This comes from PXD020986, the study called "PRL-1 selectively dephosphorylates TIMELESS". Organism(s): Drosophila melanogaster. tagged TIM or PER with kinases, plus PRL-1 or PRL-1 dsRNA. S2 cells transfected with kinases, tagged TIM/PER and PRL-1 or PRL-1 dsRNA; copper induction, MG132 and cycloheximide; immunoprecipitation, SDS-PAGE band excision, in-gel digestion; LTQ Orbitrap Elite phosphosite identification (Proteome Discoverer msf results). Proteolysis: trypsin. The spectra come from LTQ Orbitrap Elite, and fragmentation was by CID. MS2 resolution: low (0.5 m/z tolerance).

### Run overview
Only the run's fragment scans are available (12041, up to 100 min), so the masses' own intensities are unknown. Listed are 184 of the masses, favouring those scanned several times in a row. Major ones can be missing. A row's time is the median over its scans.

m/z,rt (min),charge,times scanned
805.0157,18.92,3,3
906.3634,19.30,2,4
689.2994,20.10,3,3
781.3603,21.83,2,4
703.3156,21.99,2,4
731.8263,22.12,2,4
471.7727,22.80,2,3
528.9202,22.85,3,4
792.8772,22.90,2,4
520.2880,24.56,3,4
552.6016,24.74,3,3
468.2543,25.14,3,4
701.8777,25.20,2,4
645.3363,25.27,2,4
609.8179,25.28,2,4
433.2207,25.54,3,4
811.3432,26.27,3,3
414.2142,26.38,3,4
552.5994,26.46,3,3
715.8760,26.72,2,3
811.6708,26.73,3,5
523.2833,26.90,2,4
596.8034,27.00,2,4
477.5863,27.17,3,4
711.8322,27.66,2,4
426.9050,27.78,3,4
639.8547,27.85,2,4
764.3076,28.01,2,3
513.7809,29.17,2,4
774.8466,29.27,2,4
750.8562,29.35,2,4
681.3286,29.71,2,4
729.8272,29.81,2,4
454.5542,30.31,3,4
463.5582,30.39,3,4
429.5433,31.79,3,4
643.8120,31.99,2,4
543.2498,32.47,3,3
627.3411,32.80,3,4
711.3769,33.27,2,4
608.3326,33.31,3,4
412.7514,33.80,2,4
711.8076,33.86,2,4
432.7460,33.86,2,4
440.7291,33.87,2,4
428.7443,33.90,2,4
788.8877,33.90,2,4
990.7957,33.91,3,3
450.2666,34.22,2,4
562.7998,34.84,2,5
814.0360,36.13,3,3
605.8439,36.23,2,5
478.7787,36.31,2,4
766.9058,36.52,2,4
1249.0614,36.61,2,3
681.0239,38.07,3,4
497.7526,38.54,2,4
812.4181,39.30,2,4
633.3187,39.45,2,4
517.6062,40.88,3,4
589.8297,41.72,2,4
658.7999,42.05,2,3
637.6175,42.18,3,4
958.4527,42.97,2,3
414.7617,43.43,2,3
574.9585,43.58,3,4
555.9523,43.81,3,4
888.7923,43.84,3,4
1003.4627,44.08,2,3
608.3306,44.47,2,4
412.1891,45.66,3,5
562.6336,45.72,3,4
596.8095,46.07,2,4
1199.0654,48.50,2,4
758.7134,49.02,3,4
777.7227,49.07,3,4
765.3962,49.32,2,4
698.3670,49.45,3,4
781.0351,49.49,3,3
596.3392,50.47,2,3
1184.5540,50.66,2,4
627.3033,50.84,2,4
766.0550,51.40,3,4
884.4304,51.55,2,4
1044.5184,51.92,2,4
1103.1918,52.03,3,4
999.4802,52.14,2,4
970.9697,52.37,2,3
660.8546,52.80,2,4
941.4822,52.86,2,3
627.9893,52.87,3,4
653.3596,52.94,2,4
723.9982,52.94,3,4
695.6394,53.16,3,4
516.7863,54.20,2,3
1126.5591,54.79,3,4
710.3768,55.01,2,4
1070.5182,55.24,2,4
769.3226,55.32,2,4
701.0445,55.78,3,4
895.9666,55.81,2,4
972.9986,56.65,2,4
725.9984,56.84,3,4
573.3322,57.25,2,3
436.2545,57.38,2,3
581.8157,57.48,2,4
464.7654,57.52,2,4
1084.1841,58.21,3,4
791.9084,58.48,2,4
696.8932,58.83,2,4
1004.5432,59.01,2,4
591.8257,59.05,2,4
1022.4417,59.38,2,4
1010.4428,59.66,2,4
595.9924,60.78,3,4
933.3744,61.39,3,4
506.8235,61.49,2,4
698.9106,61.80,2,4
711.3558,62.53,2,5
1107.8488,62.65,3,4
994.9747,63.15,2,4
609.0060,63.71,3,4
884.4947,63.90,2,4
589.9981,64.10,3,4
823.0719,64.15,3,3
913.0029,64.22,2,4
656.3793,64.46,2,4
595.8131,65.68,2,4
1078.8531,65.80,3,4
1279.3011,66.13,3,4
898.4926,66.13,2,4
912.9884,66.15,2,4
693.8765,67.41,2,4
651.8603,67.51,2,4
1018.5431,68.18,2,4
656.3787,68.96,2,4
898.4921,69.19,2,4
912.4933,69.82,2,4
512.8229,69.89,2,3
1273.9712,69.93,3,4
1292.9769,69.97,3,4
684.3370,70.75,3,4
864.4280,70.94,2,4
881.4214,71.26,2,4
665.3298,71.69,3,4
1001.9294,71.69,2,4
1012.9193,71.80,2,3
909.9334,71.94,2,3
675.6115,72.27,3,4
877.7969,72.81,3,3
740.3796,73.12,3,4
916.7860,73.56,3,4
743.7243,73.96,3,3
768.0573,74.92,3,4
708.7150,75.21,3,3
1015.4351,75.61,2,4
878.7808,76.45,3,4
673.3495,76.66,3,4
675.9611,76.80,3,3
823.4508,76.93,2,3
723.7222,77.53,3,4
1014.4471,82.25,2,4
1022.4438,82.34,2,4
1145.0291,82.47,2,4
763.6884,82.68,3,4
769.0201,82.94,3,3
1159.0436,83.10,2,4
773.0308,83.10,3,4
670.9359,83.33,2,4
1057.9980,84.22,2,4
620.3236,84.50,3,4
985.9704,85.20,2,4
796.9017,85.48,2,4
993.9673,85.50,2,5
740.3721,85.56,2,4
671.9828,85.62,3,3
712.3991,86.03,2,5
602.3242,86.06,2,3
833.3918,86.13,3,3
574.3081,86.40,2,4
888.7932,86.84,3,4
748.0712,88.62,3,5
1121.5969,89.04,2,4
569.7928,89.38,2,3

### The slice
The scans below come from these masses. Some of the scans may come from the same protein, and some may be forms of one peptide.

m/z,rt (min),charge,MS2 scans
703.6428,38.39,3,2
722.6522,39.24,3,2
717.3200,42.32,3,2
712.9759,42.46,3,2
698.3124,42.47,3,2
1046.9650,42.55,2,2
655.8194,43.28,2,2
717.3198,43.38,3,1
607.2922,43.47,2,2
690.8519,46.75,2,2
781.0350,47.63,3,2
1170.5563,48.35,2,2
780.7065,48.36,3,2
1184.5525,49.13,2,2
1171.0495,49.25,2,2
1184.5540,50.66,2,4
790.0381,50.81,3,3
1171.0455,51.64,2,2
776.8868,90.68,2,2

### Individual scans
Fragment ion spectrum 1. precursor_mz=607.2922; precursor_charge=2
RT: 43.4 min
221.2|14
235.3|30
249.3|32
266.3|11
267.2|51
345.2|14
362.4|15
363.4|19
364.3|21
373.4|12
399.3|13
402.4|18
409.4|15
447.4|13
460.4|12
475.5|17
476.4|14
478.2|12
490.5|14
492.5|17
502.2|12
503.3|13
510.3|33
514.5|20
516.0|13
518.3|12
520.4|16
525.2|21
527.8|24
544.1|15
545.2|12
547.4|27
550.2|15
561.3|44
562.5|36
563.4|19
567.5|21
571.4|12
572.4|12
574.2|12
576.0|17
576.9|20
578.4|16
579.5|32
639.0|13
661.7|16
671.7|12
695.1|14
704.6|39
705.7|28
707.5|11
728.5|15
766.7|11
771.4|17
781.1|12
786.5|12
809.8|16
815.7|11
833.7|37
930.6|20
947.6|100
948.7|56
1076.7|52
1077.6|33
Best match: HENELTVSER 99%
Labelled peaks:
704.6: y6
833.7: y7
947.6: y8
1076.7: y9
267.2: b2
510.3: b4
249.3: b2-H2O
364.3: b3-NH3
948.7: y8 iso1
1077.6: y9 iso1

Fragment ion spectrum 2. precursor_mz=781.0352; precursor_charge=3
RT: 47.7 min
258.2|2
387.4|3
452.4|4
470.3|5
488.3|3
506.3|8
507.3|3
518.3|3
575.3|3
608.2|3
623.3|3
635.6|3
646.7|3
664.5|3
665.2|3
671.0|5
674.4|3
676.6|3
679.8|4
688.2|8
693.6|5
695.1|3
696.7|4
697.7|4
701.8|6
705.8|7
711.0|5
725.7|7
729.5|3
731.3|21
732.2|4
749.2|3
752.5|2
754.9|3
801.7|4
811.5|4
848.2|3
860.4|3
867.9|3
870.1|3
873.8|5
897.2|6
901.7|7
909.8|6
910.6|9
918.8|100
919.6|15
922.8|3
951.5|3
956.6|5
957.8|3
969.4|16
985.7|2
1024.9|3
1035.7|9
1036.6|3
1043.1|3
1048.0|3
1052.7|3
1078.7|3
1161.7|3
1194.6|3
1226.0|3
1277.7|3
Best match: SSTETPPSYNQLNYN(deam)ENLLR 30%; or SSTETPPSYNQLN(deam)YNENLLR 15%; or SSTETPPSYNQLNYNEN(deam)LLR 15%; or SSTETPPSYNQ(deam)LNYNENLLR 10%
These differ only in where the modification sits.
Labelled peaks under the best match:
1277.7: y10
870.1: y14 2+
918.8: y15 2+
969.4: y16 2+
506.3: b5
507.3: b5 iso1

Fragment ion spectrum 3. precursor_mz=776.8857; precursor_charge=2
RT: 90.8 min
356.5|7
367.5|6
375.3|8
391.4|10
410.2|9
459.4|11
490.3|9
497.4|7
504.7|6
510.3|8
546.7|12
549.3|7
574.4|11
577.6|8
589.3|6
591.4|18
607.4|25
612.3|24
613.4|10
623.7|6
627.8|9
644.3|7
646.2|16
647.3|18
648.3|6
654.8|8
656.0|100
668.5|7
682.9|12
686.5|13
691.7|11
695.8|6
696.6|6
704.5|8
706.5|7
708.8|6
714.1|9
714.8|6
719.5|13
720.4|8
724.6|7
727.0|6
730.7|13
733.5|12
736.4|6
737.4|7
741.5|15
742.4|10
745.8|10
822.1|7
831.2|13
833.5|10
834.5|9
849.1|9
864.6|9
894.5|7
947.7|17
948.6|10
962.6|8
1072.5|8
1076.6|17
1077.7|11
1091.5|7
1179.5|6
Relative to scan 1, the neutral mass is about 339.19 Da heavier. Recurring here: that scan's y6, y7, y8 and y9.
Best match: ELPHENELTVSER 99%
Labelled peaks:
391.4: y3
490.3: y4
591.4: y5
704.5: y6
833.5: y7
947.7: y8
1076.6: y9
607.4: y10 2+
656.0: y11 2+
962.6: b8
574.4: y5-NH3
686.5: y6-H2O
459.4: b4-H2O
948.6: y8 iso1
1077.7: y9 iso1

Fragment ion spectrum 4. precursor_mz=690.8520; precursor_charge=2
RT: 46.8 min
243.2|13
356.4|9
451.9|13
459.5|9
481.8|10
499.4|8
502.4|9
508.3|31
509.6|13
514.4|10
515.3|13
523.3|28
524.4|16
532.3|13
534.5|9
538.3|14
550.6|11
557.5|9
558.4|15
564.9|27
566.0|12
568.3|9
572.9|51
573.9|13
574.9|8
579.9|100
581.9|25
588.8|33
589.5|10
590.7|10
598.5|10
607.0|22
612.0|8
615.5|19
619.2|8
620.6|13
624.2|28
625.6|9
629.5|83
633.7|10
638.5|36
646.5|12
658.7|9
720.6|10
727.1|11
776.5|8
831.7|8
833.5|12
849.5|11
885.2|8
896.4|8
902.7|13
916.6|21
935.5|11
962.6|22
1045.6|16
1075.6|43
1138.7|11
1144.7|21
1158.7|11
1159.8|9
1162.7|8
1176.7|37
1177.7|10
Best match: LELPHENELTVS 99%
Labelled peaks:
1138.7: y10
243.2: b2
356.4: b3
833.5: b7
962.6: b8
1075.6: b9
1176.7: b10
588.8: b10 2+
638.5: b11 2+
1158.7: b10-H2O
1159.8: b10-H2O iso1
1177.7: b10 iso1

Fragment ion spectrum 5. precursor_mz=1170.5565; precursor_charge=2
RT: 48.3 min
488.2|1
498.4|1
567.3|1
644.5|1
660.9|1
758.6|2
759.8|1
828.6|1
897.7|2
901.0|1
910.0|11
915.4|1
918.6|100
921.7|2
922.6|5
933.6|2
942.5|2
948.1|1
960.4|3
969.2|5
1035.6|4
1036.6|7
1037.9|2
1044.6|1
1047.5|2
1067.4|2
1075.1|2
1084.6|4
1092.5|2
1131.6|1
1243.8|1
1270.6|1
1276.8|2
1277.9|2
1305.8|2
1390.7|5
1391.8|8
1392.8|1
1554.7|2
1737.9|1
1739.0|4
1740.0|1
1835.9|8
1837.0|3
Best match: SSTETPPSYNQLNYNENLLR 90%
Labelled peaks:
644.5: y5
758.6: y6
1035.6: y8
933.6: b9-NH3
1047.5: b10-NH3
922.6: a9
1036.6: a10
1391.8: a13
1554.7: a14
759.8: y6 iso1

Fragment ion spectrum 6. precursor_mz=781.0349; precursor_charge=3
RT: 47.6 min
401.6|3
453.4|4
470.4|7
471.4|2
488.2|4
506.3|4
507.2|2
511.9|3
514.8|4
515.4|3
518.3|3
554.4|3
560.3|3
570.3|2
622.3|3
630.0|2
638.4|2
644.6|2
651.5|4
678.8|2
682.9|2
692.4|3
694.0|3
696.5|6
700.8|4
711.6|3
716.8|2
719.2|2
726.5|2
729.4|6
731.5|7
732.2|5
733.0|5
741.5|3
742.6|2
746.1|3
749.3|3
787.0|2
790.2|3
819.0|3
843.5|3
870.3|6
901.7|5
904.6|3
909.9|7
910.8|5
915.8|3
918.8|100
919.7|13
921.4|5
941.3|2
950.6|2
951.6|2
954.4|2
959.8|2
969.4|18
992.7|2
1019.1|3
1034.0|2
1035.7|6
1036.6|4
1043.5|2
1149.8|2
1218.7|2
Best match: SSTETPPSYNQLN(deam)YNENLLR 50%; or SSTETPPSYN(deam)QLNYNENLLR 30%; or SSTETPPSYNQ(deam)LNYNENLLR 10%; or SSTETPPSYNQLNYN(deam)ENLLR 5%
These differ only in where the modification sits.
Labelled peaks under the best match:
515.4: y4
921.4: y7
1149.8: y9
696.5: y11 2+
918.8: y15 2+
969.4: y16 2+
506.3: b5
950.6: b9
507.2: b5 iso1

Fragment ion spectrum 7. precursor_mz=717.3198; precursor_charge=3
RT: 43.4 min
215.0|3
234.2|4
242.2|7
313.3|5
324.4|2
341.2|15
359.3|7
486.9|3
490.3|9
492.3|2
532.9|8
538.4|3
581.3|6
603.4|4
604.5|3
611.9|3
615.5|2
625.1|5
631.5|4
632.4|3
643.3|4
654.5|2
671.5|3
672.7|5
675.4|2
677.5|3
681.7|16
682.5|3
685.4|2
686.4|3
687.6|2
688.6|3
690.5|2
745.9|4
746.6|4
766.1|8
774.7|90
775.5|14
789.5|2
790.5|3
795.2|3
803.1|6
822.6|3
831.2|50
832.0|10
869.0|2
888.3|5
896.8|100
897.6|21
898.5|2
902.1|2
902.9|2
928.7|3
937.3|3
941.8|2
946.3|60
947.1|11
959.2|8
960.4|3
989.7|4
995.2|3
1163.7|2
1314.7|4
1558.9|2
Best match: (cam)-DSVMLGEISPHHDYYDSK 45%; or D(cam)SVMLGEISPHHDYYDSK 30%
These differ only in where the modification sits.
Labelled peaks under the best match:
234.2: y2
675.4: y5
790.5: y6
581.3: y9 2+
681.7: y11 2+
745.9: y12 2+
774.7: y13 2+
831.2: y14 2+
896.8: y15 2+
946.3: y16 2+
359.3: b3
490.3: b4
789.5: b7
959.2: b16 2+
242.2: b2-H2O
341.2: b3-H2O

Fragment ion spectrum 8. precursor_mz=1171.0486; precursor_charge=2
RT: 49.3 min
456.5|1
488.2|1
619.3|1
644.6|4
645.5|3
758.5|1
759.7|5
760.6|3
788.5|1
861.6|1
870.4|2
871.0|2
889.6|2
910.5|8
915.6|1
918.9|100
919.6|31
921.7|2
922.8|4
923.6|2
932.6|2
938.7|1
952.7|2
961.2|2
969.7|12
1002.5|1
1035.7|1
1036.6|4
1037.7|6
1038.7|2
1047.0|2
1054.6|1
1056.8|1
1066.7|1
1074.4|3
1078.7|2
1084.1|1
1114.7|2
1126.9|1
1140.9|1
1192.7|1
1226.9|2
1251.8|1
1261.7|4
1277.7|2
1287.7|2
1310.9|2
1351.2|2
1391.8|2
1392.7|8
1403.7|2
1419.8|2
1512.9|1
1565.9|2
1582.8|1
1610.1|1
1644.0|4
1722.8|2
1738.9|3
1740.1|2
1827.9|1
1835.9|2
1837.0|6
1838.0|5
Best match: SSTETPPSYNQLNYNEN(deam)LLR 45%; or SSTETPPSYNQLNYN(deam)ENLLR 35%; or SSTETPPSYNQLN(deam)YNENLLR 10%
These differ only in where the modification sits.
Labelled peaks under the best match:
1036.6: y8
1738.9: y14
870.4: y14 2+
1835.9: y15
918.9: y15 2+
1740.1: y14 iso1

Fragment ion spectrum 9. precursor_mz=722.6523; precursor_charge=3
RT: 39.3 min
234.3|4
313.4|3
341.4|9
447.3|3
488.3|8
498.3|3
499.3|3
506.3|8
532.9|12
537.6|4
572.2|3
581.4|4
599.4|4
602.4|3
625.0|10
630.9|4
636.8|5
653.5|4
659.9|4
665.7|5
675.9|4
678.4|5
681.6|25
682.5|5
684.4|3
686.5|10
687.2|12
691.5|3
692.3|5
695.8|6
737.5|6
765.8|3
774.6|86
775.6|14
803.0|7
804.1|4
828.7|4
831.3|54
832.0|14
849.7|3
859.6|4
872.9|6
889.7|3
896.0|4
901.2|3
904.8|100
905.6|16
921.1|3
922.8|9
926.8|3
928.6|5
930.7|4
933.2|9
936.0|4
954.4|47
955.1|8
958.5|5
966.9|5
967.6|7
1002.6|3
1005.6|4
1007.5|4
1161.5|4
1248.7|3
Best match: D(cam)SVM(ox)LGEISPHHDYYDSK 40%; or (cam)-DSVM(ox)LGEISPHHDYYDSK 30%
These differ only in where the modification sits.
Labelled peaks under the best match:
234.3: y2
532.9: y8 2+
1161.5: y9
581.4: y9 2+
1248.7: y10
625.0: y10 2+
681.6: y11 2+
774.6: y13 2+
831.3: y14 2+
904.8: y15 2+
954.4: y16 2+
506.3: b4
1005.6: b9
966.9: b16 2+
488.3: b4-H2O

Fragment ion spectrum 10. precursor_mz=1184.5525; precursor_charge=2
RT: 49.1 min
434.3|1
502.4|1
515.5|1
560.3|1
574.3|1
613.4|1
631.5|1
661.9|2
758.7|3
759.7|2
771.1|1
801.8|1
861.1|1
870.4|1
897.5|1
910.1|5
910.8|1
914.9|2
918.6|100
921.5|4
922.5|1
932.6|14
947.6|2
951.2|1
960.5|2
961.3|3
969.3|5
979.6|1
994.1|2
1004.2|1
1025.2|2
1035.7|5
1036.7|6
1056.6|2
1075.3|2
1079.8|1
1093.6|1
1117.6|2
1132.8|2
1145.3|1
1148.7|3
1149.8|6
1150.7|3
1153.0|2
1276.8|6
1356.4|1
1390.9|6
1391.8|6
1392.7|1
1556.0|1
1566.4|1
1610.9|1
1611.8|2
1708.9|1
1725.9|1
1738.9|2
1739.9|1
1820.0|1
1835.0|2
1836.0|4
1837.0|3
Best match: (fo)-SSTETPPSYNQLNYNENLLR 10%; or SS(fo)TETPPSYNQLNYNENLLR 10%; or S(fo)STETPPSYNQLNYNENLLR 10%; or SST(fo)ETPPSYNQLNYNENLLR 5%
These differ only in where the modification sits.
Labelled peaks under the best match:
758.7: y6
921.5: y7
1035.7: y8
1148.7: y9
1276.8: y10
1390.9: y11
1835.0: y15
960.5: b9-H2O
1836.0: b16-H2O
922.5: y7 iso1
1837.0: b16-H2O iso1

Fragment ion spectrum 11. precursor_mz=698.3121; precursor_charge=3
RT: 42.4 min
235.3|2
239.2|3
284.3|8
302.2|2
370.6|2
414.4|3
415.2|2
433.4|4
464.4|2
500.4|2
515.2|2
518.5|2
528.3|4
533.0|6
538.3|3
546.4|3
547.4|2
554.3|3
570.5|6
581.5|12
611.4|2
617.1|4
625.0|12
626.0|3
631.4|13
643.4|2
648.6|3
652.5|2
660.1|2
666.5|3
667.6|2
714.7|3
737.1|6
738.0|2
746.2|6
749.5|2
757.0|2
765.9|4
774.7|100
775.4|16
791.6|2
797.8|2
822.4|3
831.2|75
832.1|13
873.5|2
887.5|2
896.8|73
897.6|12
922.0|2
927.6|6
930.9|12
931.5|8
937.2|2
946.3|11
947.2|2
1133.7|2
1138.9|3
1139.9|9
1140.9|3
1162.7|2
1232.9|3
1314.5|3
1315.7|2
Best match: DSVMLGEISPHHDYYDSK 99%
Labelled peaks:
581.5: y9 2+
625.0: y10 2+
774.7: y13 2+
831.2: y14 2+
896.8: y15 2+
946.3: y16 2+
631.4: y16 3+
660.1: y17 3+
546.4: b5
515.2: b10 2+
284.3: b3-H2O

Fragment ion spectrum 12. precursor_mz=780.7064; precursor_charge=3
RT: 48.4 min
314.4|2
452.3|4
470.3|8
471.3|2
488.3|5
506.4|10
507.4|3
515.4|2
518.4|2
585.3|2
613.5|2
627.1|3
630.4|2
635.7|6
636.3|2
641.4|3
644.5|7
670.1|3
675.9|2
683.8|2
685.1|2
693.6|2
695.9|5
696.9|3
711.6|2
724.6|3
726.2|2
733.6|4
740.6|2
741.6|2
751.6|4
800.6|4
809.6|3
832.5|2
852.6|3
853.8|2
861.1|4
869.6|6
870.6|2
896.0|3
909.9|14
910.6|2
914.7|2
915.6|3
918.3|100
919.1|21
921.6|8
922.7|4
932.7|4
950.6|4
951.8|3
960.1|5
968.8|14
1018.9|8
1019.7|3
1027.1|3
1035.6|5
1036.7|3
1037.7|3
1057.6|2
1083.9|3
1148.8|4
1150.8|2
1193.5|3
Best match: SSTETPPSYNQLNYNENLLR 99%
Labelled peaks:
515.4: y4
644.5: y5
921.6: y7
1035.6: y8
1148.8: y9
695.9: y11 2+
869.6: y14 2+
918.3: y15 2+
968.8: y16 2+
506.4: b5
950.6: b9
1027.1: b18 2+
909.9: y15-NH3 2+
507.4: b5 iso1
922.7: y7 iso1
1036.7: y8 iso1

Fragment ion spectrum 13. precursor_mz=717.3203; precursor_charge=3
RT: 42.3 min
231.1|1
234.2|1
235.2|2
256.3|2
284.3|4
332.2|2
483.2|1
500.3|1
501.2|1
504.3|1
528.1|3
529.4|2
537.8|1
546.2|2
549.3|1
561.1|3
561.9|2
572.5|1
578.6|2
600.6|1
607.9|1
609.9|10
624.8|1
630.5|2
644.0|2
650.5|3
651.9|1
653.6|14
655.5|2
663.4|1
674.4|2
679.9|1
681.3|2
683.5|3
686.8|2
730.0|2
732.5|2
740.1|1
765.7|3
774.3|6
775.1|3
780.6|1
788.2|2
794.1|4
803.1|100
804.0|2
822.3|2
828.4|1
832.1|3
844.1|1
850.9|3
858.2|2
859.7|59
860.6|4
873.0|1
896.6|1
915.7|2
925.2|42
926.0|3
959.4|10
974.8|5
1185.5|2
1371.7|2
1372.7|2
Best match: DSVMLGEISPHHDYYD(cam)SK 40%; or DSVMLGEISPH(cam)HDYYDSK 10%; or DSVMLGEISPHH(cam)DYYDSK 10%; or DSVMLGEISPHHD(cam)YYDSK 10%
These differ only in where the modification sits.
Labelled peaks under the best match:
561.1: y8 2+
609.9: y9 2+
653.6: y10 2+
774.3: y12 2+
803.1: y13 2+
859.7: y14 2+
925.2: y15 2+
974.8: y16 2+
546.2: b5
959.4: b16 2+
284.3: b3-H2O

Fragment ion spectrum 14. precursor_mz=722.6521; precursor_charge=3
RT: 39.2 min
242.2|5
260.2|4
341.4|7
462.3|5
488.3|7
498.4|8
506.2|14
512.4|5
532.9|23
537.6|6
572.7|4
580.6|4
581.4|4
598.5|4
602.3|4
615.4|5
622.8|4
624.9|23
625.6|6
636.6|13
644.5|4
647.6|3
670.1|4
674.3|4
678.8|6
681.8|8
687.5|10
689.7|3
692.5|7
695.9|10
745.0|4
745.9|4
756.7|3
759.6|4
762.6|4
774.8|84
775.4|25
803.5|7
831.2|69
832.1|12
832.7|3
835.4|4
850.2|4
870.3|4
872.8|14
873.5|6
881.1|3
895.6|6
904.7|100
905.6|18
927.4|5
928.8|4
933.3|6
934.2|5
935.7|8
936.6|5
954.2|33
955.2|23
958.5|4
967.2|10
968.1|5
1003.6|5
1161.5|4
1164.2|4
Best match: (cam)-DSVM(ox)LGEISPHHDYYDSK 45%; or D(cam)SVM(ox)LGEISPHHDYYDSK 30%
These differ only in where the modification sits.
Labelled peaks under the best match:
512.4: y4
927.4: y7
532.9: y8 2+
1161.5: y9
624.9: y10 2+
774.8: y13 2+
831.2: y14 2+
904.7: y15 2+
954.2: y16 2+
636.6: y16 3+
260.2: b2
506.2: b4
967.2: b16 2+
488.3: b4-H2O

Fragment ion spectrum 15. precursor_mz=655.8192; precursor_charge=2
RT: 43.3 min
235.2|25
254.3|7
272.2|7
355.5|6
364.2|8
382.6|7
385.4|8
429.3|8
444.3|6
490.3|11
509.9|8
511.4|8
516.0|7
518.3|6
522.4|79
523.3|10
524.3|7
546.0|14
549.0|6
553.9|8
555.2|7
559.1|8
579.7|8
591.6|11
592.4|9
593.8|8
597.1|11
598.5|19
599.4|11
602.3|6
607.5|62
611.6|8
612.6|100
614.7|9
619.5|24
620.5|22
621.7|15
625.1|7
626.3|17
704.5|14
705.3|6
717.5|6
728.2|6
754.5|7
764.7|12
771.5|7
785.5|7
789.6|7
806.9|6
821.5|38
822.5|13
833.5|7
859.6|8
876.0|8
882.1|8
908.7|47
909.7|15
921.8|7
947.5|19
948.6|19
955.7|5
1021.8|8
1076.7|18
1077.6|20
Relative to scan 1, the neutral mass is about 97.05 Da heavier. The peaks in common include that scan's y6, y7, y8 and y9. Moved by the same mass: that scan's b2 to 364.2 (b3 here).
Best match: PHENELTVSER 99%
Labelled peaks:
490.3: y4
591.6: y5
704.5: y6
833.5: y7
947.5: y8
1076.7: y9
607.5: y10 2+
235.2: b2
364.2: b3
821.5: b7
598.5: y10-H2O 2+
705.3: y6 iso1
822.5: b7 iso1

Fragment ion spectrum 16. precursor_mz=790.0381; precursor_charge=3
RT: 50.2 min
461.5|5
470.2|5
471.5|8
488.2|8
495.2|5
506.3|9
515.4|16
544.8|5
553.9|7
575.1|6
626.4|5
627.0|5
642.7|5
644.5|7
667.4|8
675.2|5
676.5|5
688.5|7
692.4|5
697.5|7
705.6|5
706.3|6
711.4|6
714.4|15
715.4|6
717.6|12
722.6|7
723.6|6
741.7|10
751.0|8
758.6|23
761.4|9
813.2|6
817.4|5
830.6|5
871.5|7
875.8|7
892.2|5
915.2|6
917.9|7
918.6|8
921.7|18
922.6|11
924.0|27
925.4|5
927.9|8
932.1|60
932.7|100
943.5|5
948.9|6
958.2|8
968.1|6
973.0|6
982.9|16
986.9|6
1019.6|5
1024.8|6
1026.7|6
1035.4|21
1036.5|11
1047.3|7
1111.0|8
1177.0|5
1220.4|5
Best match: SSTETPPS(fo)YNQLNYNENLLR 35%
Labelled peaks:
515.4: y4
644.5: y5
758.6: y6
921.7: y7
932.1: y15 2+
982.9: y16 2+
506.3: b5
667.4: b12 2+
922.6: y7 iso1

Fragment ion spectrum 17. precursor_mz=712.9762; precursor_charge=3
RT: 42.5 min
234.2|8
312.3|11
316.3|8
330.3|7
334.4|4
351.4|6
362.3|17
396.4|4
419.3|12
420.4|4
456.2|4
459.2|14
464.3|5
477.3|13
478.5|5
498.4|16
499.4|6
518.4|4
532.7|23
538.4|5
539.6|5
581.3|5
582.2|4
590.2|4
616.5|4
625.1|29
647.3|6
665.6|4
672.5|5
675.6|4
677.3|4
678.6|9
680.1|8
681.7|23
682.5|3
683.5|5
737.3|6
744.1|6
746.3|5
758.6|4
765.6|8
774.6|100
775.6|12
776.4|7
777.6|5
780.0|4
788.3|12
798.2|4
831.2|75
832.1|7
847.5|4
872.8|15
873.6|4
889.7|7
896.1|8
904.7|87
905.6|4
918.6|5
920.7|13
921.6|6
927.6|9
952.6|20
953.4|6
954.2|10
Compared with scan 11, this peptide measures about 43.99 Da heavier. The peaks in common include that scan's y9 2+, y10 2+, y13 2+ and y14 2+.
Best match: (fo)-DSVM(ox)LGEISPHHDYYDSK 70%; or DS(fo)VM(ox)LGEISPHHDYYDSK 20%
These differ only in where the modification sits.
Labelled peaks under the best match:
234.2: y2
927.6: y7
532.7: y8 2+
581.3: y9 2+
625.1: y10 2+
681.7: y11 2+
774.6: y13 2+
831.2: y14 2+
904.7: y15 2+
954.2: y16 2+
330.3: b3
477.3: b4
647.3: b6
952.6: b16 2+
312.3: b3-H2O
459.2: b4-H2O

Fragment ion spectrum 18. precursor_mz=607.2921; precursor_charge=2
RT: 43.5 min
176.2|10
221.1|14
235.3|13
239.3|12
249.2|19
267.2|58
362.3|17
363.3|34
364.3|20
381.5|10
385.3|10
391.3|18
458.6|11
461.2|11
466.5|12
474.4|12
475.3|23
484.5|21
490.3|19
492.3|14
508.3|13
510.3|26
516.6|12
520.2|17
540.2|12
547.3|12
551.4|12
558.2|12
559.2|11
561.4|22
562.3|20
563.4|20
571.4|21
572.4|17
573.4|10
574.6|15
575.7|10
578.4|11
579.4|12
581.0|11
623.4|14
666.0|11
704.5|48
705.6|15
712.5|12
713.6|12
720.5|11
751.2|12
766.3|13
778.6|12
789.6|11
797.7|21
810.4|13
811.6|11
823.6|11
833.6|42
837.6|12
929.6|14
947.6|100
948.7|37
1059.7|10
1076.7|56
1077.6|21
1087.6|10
Same precursor as scan 1 and at about the same time. Shared peaks include scan 1's b2, b4, y6, y7, y8 and y9.
Best match: HENELTVSER 99%
Labelled peaks:
391.3: y3
490.3: y4
704.5: y6
833.6: y7
947.6: y8
474.4: y8 2+
1076.7: y9
267.2: b2
510.3: b4
623.4: b5
823.6: b7
929.6: y8-H2O
1059.7: y9-NH3
249.2: b2-H2O
492.3: b4-H2O
239.3: a2
705.6: y6 iso1
948.7: y8 iso1
1077.6: y9 iso1

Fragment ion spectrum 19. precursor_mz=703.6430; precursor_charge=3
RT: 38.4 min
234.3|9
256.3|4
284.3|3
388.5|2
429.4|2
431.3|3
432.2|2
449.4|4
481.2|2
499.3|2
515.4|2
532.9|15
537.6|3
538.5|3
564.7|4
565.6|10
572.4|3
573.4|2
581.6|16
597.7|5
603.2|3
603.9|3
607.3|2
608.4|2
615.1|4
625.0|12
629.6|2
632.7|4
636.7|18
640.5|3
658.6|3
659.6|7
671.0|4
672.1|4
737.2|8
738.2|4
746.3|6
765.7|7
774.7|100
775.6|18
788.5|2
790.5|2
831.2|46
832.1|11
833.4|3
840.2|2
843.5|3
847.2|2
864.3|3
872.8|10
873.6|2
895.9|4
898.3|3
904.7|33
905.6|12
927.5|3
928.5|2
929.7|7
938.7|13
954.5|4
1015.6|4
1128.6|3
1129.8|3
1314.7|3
Against scan 11, the neutral mass is about 15.99 Da heavier. The peaks in common include that scan's y9 2+, y10 2+, y13 2+ and y14 2+. Moved by the same mass, divided by the ion's charge: that scan's y15 2+ to 904.7, y16 3+ to 636.7.
Best match: DSVM(ox)LGEISPHHDYYDSK 99%
Labelled peaks:
234.3: y2
927.5: y7
532.9: y8 2+
581.6: y9 2+
625.0: y10 2+
774.7: y13 2+
831.2: y14 2+
904.7: y15 2+
636.7: y16 3+
449.4: b4
938.7: b16 2+
928.5: y7 iso1

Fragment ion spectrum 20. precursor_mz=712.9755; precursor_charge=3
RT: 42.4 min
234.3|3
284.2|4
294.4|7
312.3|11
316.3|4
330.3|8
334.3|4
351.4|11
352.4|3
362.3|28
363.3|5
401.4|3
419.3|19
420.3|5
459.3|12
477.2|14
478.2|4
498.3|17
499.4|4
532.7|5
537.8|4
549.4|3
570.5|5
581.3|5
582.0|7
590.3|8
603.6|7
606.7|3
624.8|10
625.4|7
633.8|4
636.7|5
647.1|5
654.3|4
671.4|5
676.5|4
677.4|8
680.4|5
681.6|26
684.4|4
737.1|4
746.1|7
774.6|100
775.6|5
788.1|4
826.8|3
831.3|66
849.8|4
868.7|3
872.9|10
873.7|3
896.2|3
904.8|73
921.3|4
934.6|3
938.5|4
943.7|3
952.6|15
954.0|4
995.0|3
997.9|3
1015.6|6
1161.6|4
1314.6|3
Compared with scan 19, this peptide measures about 28.00 Da heavier. The peaks in common include scan 19's y2, y9 2+, y10 2+, y13 2+, y14 2+ and y15 2+. Shifted by that mass, divided by the ion's charge: scan 19's b4 to 477.2, b16 2+ to 952.6.
Best match: (fo)-DSVM(ox)LGEISPHHDYYDSK 70%; or DS(fo)VM(ox)LGEISPHHDYYDSK 15%
These differ only in where the modification sits.
Labelled peaks under the best match:
234.3: y2
1161.6: y9
581.3: y9 2+
624.8: y10 2+
681.6: y11 2+
746.1: y12 2+
774.6: y13 2+
831.3: y14 2+
904.8: y15 2+
954.0: y16 2+
330.3: b3
477.2: b4
590.3: b5
952.6: b16 2+
312.3: b3-H2O
459.3: b4-H2O
478.2: b4 iso1

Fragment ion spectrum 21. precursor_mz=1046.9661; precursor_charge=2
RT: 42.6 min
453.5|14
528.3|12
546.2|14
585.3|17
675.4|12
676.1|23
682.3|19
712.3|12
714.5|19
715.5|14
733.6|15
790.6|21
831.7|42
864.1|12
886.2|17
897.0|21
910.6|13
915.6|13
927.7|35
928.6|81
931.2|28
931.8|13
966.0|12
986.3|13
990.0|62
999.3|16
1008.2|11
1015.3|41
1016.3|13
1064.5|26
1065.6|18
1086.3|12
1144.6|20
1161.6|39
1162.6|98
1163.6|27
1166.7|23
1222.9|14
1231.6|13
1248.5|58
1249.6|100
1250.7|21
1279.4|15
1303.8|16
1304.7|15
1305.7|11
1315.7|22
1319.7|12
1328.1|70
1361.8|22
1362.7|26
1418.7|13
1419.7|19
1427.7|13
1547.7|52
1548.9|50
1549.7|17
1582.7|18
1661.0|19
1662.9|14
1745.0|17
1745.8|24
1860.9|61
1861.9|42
Best match: DSVMLGEISPHHDYYDSK 99%
Labelled peaks:
675.4: y5
790.6: y6
927.7: y7
1064.5: y8
1161.6: y9
1248.5: y10
1361.8: y11
1547.7: y13
1661.0: y14
546.2: b5
1166.7: b11
1303.8: b12
1418.7: b13
1745.0: b15
1144.6: y9-NH3
1231.6: y10-NH3
528.3: b5-H2O
585.3: b6-H2O
714.5: b7-H2O
1065.6: y8 iso1
1304.7: b12 iso1
1548.9: y13 iso1

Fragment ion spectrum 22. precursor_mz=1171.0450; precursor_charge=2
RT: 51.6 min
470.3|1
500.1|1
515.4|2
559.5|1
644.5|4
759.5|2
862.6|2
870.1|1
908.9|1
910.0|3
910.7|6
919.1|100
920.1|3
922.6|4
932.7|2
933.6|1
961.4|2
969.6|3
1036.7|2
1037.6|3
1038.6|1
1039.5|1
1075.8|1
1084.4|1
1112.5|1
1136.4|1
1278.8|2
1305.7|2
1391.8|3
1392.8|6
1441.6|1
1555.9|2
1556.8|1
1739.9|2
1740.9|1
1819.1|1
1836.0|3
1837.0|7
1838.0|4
Best match: SSTETPPSYNQLNYN(deam)ENLLR 85%
Labelled peaks:
515.4: y4
644.5: y5
922.6: y7
1036.7: y8
1391.8: y11
1836.0: y15
1305.7: b12

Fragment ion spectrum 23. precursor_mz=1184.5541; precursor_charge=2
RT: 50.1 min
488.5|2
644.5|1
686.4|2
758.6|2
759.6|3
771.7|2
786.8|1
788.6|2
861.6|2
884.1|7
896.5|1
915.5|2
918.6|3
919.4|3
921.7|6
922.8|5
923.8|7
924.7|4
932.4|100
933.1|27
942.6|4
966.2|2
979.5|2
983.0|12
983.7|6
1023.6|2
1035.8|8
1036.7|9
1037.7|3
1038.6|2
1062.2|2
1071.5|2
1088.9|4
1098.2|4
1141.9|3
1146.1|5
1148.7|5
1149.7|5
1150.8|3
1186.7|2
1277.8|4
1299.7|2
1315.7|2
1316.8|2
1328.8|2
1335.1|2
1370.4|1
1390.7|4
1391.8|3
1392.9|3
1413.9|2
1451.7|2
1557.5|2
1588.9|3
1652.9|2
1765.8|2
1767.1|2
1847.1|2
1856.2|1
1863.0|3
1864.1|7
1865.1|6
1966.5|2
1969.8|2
Best match: SSTETPPS(fo)YNQLNYNENLLR 35%
Labelled peaks:
644.5: y5
758.6: y6
921.7: y7
1035.8: y8
1148.7: y9
1390.7: y11
1863.0: y15
932.4: y15 2+
983.0: y16 2+
1315.7: b12-H2O
1391.8: y11 iso1

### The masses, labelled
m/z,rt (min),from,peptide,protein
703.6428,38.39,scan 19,DSVM(ox)LGEISPHHDYYDSK,per
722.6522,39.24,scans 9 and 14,(cam)-DSVM(ox)LGEISPHHDYYDSK (only a guess),"per, if the peptide is right"
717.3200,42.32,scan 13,DSVMLGEISPHHDYYD(cam)SK (only a guess),"per, if the peptide is right"
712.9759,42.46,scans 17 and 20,(fo)-DSVM(ox)LGEISPHHDYYDSK (site uncertain),per
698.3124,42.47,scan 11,DSVMLGEISPHHDYYDSK,per
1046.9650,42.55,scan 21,DSVMLGEISPHHDYYDSK,per
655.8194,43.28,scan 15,PHENELTVSER,per
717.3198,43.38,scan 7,(cam)-DSVMLGEISPHHDYYDSK (only a guess),"per, if the peptide is right"
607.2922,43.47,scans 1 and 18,HENELTVSER,per
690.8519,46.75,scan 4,LELPHENELTVS,per
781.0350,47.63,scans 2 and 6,SSTETPPSYNQLN(deam)YNENLLR (site uncertain),per
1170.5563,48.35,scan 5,SSTETPPSYNQLNYNENLLR,per
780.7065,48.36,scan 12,SSTETPPSYNQLNYNENLLR,per
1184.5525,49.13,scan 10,(fo)-SSTETPPSYNQLNYNENLLR (only a guess),"per, if the peptide is right"
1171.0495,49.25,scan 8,SSTETPPSYNQLNYNEN(deam)LLR (site uncertain),per
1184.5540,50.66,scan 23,SSTETPPS(fo)YNQLNYNENLLR (only a guess),"per, if the peptide is right"
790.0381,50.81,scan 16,SSTETPPS(fo)YNQLNYNENLLR (only a guess),"per, if the peptide is right"
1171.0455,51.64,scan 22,SSTETPPSYNQLNYN(deam)ENLLR,per
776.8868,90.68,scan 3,ELPHENELTVSER,per

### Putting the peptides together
- Scans 1, 3, 4, 5, 6, 8, 11, 12, 15, 17, 18, 19, 20, 21 and 22: 6 peptides of Period circadian protein (per, P07663). These scans cover residues 574-625 of its 1224 residues. Scans 2, 7, 9, 10, 13, 14, 16 and 23 may belong here too.